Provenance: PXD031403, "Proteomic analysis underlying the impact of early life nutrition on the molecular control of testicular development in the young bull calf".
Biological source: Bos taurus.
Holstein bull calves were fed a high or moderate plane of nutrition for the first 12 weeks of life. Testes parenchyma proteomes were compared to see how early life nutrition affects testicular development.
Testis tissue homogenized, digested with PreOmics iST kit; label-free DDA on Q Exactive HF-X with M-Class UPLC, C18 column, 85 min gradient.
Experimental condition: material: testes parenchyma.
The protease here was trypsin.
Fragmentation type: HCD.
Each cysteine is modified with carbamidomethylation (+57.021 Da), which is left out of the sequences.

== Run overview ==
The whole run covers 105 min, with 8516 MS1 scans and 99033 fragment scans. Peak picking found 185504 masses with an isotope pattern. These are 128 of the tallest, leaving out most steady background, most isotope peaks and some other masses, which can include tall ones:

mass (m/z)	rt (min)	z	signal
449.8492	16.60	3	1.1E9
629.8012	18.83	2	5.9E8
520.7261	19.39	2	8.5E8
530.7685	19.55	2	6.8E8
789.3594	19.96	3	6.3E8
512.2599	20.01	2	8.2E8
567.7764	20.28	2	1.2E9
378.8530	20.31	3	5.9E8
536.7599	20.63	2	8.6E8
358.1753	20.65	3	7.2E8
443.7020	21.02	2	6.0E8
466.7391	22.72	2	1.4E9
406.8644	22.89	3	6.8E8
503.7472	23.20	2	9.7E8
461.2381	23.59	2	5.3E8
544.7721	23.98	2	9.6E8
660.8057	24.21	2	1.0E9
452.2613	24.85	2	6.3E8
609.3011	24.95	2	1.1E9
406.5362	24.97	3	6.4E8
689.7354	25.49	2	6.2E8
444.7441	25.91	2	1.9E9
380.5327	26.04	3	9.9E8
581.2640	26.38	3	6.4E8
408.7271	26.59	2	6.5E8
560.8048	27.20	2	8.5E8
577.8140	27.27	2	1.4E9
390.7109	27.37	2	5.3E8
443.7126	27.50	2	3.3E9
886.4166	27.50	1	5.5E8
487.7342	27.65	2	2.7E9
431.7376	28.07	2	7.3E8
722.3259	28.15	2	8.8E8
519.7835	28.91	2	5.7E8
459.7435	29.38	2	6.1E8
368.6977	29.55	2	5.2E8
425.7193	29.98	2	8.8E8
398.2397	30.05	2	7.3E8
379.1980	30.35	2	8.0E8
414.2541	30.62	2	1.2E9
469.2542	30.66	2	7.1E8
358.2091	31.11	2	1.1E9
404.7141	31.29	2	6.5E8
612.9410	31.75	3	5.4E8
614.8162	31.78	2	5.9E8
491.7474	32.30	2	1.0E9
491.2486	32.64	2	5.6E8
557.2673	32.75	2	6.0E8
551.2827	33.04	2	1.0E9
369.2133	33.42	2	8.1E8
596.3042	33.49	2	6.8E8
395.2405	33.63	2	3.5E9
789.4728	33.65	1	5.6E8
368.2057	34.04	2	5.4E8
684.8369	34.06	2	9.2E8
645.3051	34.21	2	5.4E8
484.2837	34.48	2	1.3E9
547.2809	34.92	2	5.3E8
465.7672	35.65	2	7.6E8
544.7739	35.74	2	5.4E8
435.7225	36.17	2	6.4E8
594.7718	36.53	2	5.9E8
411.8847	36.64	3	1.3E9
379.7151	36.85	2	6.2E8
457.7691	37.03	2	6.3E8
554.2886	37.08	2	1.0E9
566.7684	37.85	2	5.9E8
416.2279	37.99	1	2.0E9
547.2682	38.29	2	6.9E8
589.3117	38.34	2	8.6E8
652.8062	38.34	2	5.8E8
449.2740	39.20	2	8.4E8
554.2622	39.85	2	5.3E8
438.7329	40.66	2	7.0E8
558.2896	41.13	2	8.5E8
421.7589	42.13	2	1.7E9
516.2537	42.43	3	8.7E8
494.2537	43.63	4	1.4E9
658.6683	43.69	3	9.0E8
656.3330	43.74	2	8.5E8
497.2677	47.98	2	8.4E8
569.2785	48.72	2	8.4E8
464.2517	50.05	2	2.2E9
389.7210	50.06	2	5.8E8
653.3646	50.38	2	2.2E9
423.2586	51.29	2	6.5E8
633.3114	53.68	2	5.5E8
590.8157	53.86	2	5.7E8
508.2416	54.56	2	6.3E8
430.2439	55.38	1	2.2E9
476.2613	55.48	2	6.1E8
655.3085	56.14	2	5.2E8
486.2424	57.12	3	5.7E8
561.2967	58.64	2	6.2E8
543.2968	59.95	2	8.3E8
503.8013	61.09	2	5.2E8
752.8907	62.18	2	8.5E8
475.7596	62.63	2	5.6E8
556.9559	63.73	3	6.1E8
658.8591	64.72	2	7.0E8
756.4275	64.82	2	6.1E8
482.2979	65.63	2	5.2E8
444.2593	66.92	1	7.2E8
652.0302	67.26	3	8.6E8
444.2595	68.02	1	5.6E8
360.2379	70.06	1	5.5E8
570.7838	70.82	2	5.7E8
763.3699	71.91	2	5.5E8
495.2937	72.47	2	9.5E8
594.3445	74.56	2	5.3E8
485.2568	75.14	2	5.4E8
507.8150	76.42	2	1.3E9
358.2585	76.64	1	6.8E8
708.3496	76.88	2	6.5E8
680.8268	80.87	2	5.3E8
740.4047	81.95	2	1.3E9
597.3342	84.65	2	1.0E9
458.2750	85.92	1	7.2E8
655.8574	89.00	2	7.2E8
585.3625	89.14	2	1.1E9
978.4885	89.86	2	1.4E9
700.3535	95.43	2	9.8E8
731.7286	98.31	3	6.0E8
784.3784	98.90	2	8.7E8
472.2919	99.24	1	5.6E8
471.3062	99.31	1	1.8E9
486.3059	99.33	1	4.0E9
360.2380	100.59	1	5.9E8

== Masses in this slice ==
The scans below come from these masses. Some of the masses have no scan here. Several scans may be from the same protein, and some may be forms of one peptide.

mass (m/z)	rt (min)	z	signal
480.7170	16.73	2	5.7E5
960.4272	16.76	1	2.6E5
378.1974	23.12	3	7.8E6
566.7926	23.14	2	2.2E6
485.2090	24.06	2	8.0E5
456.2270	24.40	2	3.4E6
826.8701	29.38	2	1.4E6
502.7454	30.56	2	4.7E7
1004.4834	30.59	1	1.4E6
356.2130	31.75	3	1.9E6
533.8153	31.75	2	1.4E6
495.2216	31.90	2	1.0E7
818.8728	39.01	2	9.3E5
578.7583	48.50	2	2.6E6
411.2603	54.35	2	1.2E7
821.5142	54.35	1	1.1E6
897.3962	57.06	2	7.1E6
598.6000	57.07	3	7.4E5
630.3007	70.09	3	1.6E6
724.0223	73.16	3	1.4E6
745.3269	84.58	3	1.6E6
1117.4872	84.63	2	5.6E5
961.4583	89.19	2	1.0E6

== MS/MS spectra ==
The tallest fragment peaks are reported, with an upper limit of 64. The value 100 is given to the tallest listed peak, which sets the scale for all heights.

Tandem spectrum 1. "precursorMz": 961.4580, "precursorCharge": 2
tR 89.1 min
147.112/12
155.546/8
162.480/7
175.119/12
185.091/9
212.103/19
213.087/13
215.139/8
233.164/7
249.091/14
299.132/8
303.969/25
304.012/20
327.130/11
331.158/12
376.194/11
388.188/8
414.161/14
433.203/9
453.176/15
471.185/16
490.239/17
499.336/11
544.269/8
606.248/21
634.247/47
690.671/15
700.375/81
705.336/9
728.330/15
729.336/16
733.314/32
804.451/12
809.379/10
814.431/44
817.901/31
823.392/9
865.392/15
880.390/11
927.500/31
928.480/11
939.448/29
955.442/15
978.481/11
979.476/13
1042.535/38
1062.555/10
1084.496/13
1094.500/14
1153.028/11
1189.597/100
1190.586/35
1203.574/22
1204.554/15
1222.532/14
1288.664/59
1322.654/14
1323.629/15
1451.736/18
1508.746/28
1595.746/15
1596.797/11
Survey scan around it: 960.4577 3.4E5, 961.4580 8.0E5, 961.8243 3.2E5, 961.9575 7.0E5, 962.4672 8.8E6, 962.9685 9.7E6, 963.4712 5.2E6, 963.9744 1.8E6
Top candidate: DPNSGYVFDLNPLNNSR, probability 0.99
From: Cation-independent mannose-6-phosphate receptor (IGF2R, P08169)
Annotated peaks: 175.119 [y1]; 185.091 [a2]; 212.103 [internal-PN]; 213.087 [b2]; 299.132 [a3]; 327.130 [b3]; 376.194 [y3]; 414.161 [b4]; 453.176 [b5-H2O]; 471.185 [b5]; 490.239 [y4]; 606.248 [a6]; 634.247 [b6]; 700.375 [y6]; 733.314 [b7]; 814.431 [y7]; 880.390 [b8]; 927.500 [y8]; 1042.535 [y9]; 1189.597 [y10]; 1222.532 [b11]; 1288.664 [y11]; 1451.736 [y12]; 1508.746 [y13]

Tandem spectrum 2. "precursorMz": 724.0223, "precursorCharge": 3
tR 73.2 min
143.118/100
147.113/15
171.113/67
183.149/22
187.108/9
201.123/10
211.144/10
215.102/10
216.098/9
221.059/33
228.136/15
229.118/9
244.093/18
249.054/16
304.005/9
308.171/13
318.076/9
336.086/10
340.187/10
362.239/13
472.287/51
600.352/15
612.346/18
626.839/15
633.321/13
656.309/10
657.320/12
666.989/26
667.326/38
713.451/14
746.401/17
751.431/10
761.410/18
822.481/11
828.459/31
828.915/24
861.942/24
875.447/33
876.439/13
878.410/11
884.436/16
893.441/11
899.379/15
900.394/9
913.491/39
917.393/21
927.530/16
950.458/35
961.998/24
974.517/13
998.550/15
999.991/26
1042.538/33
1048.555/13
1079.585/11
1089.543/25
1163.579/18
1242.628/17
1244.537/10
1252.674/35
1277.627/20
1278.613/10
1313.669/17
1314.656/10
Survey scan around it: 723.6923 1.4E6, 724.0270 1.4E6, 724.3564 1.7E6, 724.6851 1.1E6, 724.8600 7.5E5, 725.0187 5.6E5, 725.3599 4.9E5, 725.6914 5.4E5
Top candidate: SCSLSSAQHDVAVDLQPLSR, probability 0.90
From: Cation-independent mannose-6-phosphate receptor (IGF2R, P08169)
Annotated peaks: 228.136 [y4-NH3++]; 472.287 [y4]; 600.352 [y5]; 828.459 [y7]; 861.942 [y16++]; 927.530 [y8]; 961.998 [y18++]; 998.550 [y9]
Another precursor seems to contribute: VAHSFNCTPIEGMLSHQLK (3+), giving 147.113 [y1]; 171.113 [b2]; 308.171 [b3]; 612.346 [y5]; 913.491 [y8]; 917.393 [b8]; 1042.538 [y9]; 1252.674 [y11]

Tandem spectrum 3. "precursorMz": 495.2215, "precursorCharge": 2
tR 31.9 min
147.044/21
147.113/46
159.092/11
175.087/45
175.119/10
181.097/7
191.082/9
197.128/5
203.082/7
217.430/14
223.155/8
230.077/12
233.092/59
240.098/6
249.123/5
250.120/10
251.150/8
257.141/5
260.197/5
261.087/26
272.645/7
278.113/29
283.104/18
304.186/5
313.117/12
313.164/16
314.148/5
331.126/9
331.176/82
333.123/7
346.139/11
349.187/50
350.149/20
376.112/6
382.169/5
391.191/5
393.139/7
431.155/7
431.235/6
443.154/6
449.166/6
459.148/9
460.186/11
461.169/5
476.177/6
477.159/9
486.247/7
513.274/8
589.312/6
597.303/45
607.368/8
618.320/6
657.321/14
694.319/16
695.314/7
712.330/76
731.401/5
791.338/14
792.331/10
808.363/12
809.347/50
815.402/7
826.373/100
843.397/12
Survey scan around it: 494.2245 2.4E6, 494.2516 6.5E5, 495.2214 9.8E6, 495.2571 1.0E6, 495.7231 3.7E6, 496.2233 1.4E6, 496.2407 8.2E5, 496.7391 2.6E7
Top candidate: YNCEYIK, probability 0.90
From: NAD(P)(+)--arginine ADP-ribosyltransferase (ART1, F6RR68)
Annotated peaks: 147.113 [y1]; 250.120 [a2]; 260.197 [y2]; 261.087 [b2-NH3]; 278.113 [b2]; 694.319 [y5-H2O]; 695.314 [y5-NH3]; 712.330 [y5]; 808.363 [y6-H2O]; 809.347 [y6-NH3]; 826.373 [y6]

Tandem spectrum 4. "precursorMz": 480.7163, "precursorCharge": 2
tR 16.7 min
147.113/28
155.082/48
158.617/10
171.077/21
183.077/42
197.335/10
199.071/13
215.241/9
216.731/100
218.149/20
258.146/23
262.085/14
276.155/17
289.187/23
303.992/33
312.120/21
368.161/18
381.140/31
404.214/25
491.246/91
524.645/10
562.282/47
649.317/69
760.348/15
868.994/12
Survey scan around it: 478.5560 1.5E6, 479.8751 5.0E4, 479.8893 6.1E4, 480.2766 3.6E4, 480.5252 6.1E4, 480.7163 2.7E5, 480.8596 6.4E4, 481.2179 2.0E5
Top candidate: [Gln->pyro-Glu]-QAESASDAAK, probability 0.99
From: B-cell receptor-associated protein (BCAP31, Q5E9F1)
Annotated peaks: 147.113 [y1]; 155.082 [a2]; 183.077 [b2]; 218.149 [y2]; 289.187 [y3]; 312.120 [b3]; 381.140 [b4-H2O]; 404.214 [y4]; 491.246 [y5]; 562.282 [y6]; 649.317 [y7]; 760.348 [y8-H2O]

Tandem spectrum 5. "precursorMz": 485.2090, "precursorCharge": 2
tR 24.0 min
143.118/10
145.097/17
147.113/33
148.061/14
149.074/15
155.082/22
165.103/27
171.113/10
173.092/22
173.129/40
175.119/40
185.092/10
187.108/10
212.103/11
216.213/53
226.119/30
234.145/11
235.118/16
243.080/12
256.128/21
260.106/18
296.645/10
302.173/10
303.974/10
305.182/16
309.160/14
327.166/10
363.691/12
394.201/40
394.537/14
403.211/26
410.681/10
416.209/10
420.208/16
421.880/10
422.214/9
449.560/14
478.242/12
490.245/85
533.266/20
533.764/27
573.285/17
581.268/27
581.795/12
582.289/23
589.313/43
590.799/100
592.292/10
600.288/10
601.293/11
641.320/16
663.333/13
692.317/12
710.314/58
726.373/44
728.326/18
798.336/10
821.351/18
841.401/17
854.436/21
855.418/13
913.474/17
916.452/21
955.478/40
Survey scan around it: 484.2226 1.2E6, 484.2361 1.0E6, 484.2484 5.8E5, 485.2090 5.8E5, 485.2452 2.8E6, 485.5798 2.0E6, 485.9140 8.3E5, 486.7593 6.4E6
Top candidate: MQEGSFDR, probability 0.90
From: All-trans-retinol 13,14-reductase (RETSAT, E1BDK9)
Annotated peaks: 175.119 [y1]; 243.080 [b2-NH3]; 260.106 [b2]; 410.681 [y7-H2O++]; 581.268 [y5]; 710.314 [y6]; 821.351 [y7-NH3]

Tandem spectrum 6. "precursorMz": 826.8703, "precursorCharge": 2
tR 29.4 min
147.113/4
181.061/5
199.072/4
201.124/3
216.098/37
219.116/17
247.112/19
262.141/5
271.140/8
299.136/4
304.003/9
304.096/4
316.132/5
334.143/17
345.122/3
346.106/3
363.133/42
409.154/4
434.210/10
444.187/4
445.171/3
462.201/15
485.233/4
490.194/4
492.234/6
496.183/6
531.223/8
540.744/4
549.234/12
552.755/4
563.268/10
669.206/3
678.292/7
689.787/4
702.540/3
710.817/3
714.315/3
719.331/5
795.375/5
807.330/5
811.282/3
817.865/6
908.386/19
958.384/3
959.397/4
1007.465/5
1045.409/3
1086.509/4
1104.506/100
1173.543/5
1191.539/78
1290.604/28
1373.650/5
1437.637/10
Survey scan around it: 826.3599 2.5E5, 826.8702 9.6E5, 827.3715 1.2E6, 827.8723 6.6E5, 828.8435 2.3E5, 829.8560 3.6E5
Top candidate: SQM[Oxidation]VSPVTEDATEDK, probability 0.99
From: Transmembrane p24 trafficking protein family member 8 (TMED8, E1BNI6)
Annotated peaks: 147.113 [y1]; 199.072 [b2-NH3]; 201.124 [internal-VT]; 216.098 [b2]; 219.116 [internal-M[Oxidation]V-CO]; 247.112 [internal-M[Oxidation]V]; 262.141 [y2]; 299.136 [b3-CH4SO]; 316.132 [internal-M[Oxidation]VS-H2O]; 334.143 [internal-M[Oxidation]VS]; 345.122 [b3-H2O]; 346.106 [b3-NH3]; 363.133 [b3]; 434.210 [a4]; 444.187 [b4-H2O]; 445.171 [b4-NH3]; 462.201 [b4]; 485.233 [b5-CH4SO]; 492.234 [y4]; 531.223 [b5-H2O]; 549.234 [b5]; 552.755 [y10++]; 563.268 [y5]; 678.292 [y6]; 710.817 [y13-NH3++]; 719.331 [y13++]; 807.330 [y7]; 817.865 [precursor-H2O++]; 908.386 [y8]; 1007.465 [y9]; 1086.509 [y10-H2O]; 1104.506 [y10]; 1173.543 [y11-H2O]; 1191.539 [y11]; 1290.604 [y12]; 1373.650 [y13-CH4SO]; 1437.637 [y13]

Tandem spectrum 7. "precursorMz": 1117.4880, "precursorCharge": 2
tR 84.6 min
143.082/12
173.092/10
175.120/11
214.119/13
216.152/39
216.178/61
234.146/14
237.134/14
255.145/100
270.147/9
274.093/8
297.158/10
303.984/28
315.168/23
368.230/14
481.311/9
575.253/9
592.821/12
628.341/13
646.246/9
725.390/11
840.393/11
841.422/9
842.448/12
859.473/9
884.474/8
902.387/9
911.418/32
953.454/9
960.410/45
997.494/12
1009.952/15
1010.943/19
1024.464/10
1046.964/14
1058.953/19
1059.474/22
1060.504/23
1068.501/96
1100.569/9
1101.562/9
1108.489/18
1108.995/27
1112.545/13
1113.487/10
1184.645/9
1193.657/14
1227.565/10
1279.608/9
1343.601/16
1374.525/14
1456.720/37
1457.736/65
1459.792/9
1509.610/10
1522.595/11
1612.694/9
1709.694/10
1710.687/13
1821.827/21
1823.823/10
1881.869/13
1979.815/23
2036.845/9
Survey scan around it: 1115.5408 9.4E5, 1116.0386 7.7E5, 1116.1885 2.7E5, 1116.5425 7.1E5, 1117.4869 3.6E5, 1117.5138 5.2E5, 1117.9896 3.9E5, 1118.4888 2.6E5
Top candidate: AAATPISTFHDDS[Phospho]DEDLLHV, probability 0.95
From: Cation-independent mannose-6-phosphate receptor (IGF2R, P08169)
Annotated peaks: 143.082 [b2]; 173.092 [internal-AT]; 214.119 [b3]; 237.134 [y2-H2O]; 255.145 [y2]; 270.147 [internal-ATP]; 297.158 [b4-H2O]; 315.168 [b4]; 368.230 [y3]; 481.311 [y4]; 725.390 [y6]; 842.448 [b9-H2O]; 911.418 [y16-H3PO4++]; 960.410 [y16++]; 997.494 [b10]; 1009.952 [b19-H3PO4++]; 1010.943 [y17++]; 1024.464 [y9-H3PO4]; 1058.953 [b19++]; 1068.501 [precursor-H3PO4++]; 1108.489 [precursor-H2O++]; 1108.995 [precursor-NH3++]; 1112.545 [b11]; 1227.565 [b12]; 1374.525 [y11]; 1509.610 [b14]; 1709.694 [y14]; 1710.687 [y14 isotope]; 1821.827 [y16-H3PO4]; 1881.869 [b18-H3PO4]; 1979.815 [b18]

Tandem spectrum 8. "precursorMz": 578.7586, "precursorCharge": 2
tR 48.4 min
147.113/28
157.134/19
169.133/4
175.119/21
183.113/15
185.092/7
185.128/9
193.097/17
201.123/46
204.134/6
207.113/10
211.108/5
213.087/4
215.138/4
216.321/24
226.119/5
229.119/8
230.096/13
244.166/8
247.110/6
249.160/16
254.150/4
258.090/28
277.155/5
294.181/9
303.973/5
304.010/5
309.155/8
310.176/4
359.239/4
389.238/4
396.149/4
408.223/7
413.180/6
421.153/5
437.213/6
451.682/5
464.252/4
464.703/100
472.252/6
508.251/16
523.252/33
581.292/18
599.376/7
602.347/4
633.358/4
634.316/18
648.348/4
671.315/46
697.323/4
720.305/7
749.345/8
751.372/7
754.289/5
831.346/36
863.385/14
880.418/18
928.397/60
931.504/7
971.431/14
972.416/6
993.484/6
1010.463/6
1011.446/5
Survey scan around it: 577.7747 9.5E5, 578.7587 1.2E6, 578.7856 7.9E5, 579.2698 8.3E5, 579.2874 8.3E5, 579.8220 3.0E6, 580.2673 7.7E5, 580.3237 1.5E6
Top candidate: EVPCYAFDR, probability 0.99
From: Cation-independent mannose-6-phosphate receptor (IGF2R, P08169)
Annotated peaks: 175.119 [y1]; 201.123 [a2]; 211.108 [b2-H2O]; 229.119 [b2]; 230.096 [internal-PC-CO]; 258.090 [internal-PC]; 421.153 [internal-PCY]; 437.213 [y3]; 464.703 [y7++]; 508.251 [y4]; 671.315 [y5]; 720.305 [b6]; 754.289 [internal-PCYAFD]; 831.346 [y6]; 928.397 [y7]

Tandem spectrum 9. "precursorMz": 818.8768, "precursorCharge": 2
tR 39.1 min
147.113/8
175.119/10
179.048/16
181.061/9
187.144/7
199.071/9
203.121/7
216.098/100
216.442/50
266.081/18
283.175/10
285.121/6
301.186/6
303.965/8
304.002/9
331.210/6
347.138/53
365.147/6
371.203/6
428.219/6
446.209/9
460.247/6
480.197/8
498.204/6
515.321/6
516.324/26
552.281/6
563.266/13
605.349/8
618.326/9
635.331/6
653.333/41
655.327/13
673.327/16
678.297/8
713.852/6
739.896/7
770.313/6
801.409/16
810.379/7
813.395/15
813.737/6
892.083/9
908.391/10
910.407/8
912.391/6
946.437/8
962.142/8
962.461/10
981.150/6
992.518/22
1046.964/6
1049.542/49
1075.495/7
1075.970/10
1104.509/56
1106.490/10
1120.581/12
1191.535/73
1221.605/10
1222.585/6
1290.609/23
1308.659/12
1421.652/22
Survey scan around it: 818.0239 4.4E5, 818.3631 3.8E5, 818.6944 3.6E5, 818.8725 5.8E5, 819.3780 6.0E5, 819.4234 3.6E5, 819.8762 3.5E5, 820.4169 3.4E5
Relative to scan 6, this peptide measures about 15.99 Da lighter. Shared peaks include scan 6's b2, y1, y5, y6, y8, y10, y11 and y12. Moved by the same mass: that scan's b3 to 347.138, b4 to 446.209, y13 to 1421.652.
Top candidate: SQMVSPVTEDATEDK, probability 0.90
From: Transmembrane p24 trafficking protein family member 8 (TMED8, E1BNI6)
Annotated peaks: 147.113 [y1]; 199.071 [b2-NH3]; 216.098 [b2]; 347.138 [b3]; 446.209 [b4]; 563.266 [y5]; 678.297 [y6]; 908.391 [y8]; 1104.509 [y10]; 1191.535 [y11]; 1290.609 [y12]; 1421.652 [y13]

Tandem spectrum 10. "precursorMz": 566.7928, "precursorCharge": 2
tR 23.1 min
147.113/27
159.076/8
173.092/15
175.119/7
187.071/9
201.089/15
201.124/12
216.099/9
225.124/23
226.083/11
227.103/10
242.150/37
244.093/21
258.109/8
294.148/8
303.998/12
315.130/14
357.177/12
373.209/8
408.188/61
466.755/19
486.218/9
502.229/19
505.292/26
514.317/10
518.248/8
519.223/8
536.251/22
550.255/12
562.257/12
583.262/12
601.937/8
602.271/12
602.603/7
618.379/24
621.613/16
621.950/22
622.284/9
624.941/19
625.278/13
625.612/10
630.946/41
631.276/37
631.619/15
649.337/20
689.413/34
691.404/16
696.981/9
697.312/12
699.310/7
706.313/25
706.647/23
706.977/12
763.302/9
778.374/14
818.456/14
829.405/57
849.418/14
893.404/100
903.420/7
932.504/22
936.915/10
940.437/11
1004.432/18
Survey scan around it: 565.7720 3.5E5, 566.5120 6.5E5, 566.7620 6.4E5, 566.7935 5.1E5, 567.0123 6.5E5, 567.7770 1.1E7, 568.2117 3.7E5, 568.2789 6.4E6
Top candidate: AENEALAMRK, probability 0.99
From: B-cell receptor-associated protein (BCAP31, Q5E9F1)
Annotated peaks: 147.113 [y1]; 173.092 [a2]; 201.089 [b2]; 315.130 [b3]; 466.755 [y8++]; 505.292 [y4]; 618.379 [y5]; 689.413 [y6]; 818.456 [y7]; 932.504 [y8]

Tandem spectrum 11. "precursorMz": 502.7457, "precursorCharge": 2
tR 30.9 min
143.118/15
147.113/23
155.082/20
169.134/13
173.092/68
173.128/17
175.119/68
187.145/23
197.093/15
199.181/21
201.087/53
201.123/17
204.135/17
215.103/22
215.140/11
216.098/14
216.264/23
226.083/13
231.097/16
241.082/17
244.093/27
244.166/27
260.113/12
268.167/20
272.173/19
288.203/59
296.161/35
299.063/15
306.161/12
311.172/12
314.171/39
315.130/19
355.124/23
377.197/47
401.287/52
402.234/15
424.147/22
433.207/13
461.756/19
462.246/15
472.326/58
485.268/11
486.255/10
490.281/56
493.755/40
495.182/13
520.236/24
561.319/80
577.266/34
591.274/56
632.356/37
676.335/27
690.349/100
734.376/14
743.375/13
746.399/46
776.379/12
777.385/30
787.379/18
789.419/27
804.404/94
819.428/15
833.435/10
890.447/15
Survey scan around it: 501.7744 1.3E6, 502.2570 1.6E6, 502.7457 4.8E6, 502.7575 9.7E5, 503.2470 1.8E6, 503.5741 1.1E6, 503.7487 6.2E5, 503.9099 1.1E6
Compared with scan 10, the neutral mass is about 128.09 Da lighter. Recurring here: scan 10's b2 and b3. Moved by the same mass: scan 10's y4 to 377.197 (y3 here), y5 to 490.281 (y4 here), y6 to 561.319 (y5 here), y8 to 804.404 (y7 here).
Top candidate: AENEALAMR, probability 0.99
From: B-cell receptor-associated protein (BCAP31, Q5E9F1)
Annotated peaks: 173.092 [a2]; 175.119 [y1]; 201.087 [b2]; 296.161 [internal-EAL-H2O]; 306.161 [y2]; 314.171 [internal-EAL]; 315.130 [b3]; 377.197 [y3]; 490.281 [y4]; 561.319 [y5]; 787.379 [y7-NH3]; 804.404 [y7]

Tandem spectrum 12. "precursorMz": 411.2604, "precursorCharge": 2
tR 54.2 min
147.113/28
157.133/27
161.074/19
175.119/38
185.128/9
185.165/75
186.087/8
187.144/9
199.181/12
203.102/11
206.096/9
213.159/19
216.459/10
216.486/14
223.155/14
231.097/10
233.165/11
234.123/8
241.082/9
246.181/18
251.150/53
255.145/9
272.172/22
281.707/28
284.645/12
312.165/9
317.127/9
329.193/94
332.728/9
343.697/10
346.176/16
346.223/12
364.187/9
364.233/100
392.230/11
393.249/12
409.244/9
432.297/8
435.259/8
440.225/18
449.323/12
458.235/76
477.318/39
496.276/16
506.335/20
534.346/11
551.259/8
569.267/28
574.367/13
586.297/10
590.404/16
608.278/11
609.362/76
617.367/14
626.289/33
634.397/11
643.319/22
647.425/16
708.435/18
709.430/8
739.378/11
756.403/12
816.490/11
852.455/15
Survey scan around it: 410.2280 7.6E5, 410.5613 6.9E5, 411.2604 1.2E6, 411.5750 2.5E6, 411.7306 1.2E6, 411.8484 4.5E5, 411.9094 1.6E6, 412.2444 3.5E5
Top candidate: LVLSYVK, probability 0.99
From: Cation-independent mannose-6-phosphate receptor (IGF2R, P08169)
Annotated peaks: 147.113 [y1]; 185.165 [a2]; 213.159 [b2]; 246.181 [y2]; 409.244 [y3]; 496.276 [y4]; 609.362 [y5]; 708.435 [y6]
Another precursor seems to contribute: ILHLLGQEGPR (3+), giving 175.119 [y1]; 272.172 [y2]; 329.193 [y3]; 364.233 [b3]; 458.235 [y4]; 477.318 [b4]; 586.297 [y5]; 590.404 [b5]; 643.319 [y6]; 647.425 [b6]; 756.403 [y7]

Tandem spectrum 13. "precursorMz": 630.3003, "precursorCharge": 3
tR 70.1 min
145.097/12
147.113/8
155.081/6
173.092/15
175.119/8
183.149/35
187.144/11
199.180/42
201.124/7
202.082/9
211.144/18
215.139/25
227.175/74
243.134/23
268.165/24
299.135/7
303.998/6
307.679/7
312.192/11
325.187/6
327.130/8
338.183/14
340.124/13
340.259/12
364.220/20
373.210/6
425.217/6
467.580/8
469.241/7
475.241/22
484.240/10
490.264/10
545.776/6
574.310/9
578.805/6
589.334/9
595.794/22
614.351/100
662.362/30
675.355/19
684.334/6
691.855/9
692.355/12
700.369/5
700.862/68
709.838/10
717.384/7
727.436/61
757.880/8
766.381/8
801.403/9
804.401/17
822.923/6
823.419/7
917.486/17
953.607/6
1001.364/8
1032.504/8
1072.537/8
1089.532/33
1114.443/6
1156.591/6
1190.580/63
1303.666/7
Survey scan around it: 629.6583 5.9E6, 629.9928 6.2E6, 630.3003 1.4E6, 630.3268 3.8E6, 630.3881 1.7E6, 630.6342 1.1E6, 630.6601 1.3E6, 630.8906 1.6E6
Top candidate: EGGGGISCVLQDGHVFEK, probability 0.85; else SGMSHEEDQLIPNLYR, probability 0.05
From: Oxygen-dependent coproporphyrinogen-III oxidase, mitochondrial (CPOX, E1BKY9)
Annotated peaks, taking the likeliest candidate: 147.113 [y1]; 340.124 [b5-H2O]; 709.838 [y12++]; 757.880 [y13-NH3++]; 766.381 [y13++]; 1072.537 [y9]

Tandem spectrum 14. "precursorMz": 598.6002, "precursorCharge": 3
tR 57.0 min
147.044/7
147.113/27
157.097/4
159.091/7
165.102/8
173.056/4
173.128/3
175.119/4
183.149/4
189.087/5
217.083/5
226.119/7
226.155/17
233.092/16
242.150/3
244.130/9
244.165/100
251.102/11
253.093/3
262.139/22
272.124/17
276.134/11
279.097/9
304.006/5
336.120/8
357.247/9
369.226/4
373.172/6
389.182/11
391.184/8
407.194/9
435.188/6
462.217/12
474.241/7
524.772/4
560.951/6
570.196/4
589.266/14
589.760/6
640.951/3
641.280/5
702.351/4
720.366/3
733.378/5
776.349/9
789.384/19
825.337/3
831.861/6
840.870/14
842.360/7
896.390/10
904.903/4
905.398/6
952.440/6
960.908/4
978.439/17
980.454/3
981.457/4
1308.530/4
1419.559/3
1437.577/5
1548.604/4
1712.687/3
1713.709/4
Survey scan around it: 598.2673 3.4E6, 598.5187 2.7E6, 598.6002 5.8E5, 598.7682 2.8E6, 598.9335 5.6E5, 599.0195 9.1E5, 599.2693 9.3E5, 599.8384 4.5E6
Top candidate: SEGGPGGNWYSLDNGGAR, probability 0.90
From: Cation-independent mannose-6-phosphate receptor (IGF2R, P08169)
Annotated peaks: 159.091 [immonium W]; 175.119 [y1]; 189.087 [a2]; 217.083 [b2]; 474.241 [y5]; 589.266 [y6]; 702.351 [y7]; 789.384 [y8]; 952.440 [y9]

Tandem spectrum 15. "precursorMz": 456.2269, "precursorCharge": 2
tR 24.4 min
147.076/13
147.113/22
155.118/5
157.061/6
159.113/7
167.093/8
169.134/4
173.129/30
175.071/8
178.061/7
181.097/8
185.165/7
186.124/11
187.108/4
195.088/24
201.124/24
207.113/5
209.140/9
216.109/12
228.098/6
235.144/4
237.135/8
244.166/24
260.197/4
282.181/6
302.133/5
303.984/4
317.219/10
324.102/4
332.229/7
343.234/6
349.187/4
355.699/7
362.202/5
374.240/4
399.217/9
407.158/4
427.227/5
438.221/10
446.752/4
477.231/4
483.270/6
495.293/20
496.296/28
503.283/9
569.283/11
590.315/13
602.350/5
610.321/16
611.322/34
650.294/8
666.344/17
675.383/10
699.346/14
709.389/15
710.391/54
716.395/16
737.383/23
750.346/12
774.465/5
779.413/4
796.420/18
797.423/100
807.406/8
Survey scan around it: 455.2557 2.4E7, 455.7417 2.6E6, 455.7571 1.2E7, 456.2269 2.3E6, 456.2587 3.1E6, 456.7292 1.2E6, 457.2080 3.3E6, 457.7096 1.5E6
Top candidate: SSAYENLK, probability 0.90
From: All-trans-retinol 13,14-reductase (RETSAT, E1BDK9)
Annotated peaks: 147.076 [a2]; 147.113 [y1]; 157.061 [b2-H2O]; 175.071 [b2]; 228.098 [b3-H2O]; 260.197 [y2]; 374.240 [y3]; 503.283 [y4]; 666.344 [y5]; 737.383 [y6]
Another precursor seems to contribute: YCLDSGAK (2+), giving 324.102 [b2]; 362.202 [y4]; 477.231 [y5]; 590.315 [y6]; 750.346 [y7]

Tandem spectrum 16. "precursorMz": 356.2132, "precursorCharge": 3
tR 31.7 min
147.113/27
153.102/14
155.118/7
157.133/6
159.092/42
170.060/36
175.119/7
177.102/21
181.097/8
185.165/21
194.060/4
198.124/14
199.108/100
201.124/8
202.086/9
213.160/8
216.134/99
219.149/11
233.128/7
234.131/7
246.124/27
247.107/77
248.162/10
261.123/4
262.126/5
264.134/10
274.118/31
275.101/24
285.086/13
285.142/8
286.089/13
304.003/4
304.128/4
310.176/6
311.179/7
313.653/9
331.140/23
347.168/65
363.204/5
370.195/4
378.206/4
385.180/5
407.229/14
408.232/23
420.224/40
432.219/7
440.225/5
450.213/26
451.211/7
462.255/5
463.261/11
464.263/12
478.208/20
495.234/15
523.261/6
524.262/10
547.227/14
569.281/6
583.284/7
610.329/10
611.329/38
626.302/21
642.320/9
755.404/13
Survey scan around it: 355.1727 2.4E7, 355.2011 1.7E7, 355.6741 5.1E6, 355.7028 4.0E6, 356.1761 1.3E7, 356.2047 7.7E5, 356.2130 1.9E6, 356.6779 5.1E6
Top candidate: VLVLEQHTK, probability 0.90
From: All-trans-retinol 13,14-reductase (RETSAT, E1BDK9)
Annotated peaks: 147.113 [y1]; 185.165 [a2]; 213.160 [b2]; 248.162 [y2]; 378.206 [y6++]; 642.320 [y5]; 755.404 [y6]

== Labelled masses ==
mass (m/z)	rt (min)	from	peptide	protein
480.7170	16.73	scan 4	[Gln->pyro-Glu]-QAESASDAAK	BCAP31
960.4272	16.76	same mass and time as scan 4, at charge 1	[Gln->pyro-Glu]-QAESASDAAK	BCAP31
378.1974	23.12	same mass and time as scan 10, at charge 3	AENEALAMRK	BCAP31
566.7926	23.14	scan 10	AENEALAMRK	BCAP31
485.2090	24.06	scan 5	MQEGSFDR	RETSAT
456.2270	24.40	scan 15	SSAYENLK	RETSAT
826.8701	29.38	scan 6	SQM[Oxidation]VSPVTEDATEDK	TMED8
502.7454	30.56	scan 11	AENEALAMR	BCAP31
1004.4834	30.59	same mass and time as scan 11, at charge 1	AENEALAMR	BCAP31
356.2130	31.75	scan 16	VLVLEQHTK	RETSAT
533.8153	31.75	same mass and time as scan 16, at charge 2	VLVLEQHTK	RETSAT
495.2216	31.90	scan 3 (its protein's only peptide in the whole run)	YNCEYIK	ART1 (rests on one peptide)
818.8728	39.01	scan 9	SQMVSPVTEDATEDK	TMED8
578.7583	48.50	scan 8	EVPCYAFDR	IGF2R
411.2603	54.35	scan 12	LVLSYVK	IGF2R
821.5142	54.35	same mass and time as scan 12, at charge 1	LVLSYVK	IGF2R
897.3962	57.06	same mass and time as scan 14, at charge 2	SEGGPGGNWYSLDNGGAR	IGF2R
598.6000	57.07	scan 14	SEGGPGGNWYSLDNGGAR	IGF2R
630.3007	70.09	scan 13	EGGGGISCVLQDGHVFEK	CPOX
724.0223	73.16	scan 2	SCSLSSAQHDVAVDLQPLSR	IGF2R
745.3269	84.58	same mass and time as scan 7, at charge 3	AAATPISTFHDDS[Phospho]DEDLLHV	IGF2R
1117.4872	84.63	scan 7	AAATPISTFHDDS[Phospho]DEDLLHV	IGF2R
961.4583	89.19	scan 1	DPNSGYVFDLNPLNNSR	IGF2R

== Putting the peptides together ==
- Scans 1, 2, 7, 8, 12 and 14: 6 peptides of Cation-independent mannose-6-phosphate receptor (IGF2R, P08169). These scans cover residues 177-185, 266-272, 333-352, 794-811, 946-962 and 2480-2499 of its 2499 residues.
- Scans 4, 10 and 11: 3 peptides of B-cell receptor-associated protein (BCAP31, Q5E9F1). These scans cover residues 139-148 and 204-213 of its 245 residues.
- Scans 5, 15 and 16: 3 peptides of All-trans-retinol 13,14-reductase (RETSAT, E1BDK9). These scans cover residues 92-100, 125-132 and 482-489 of its 609 residues.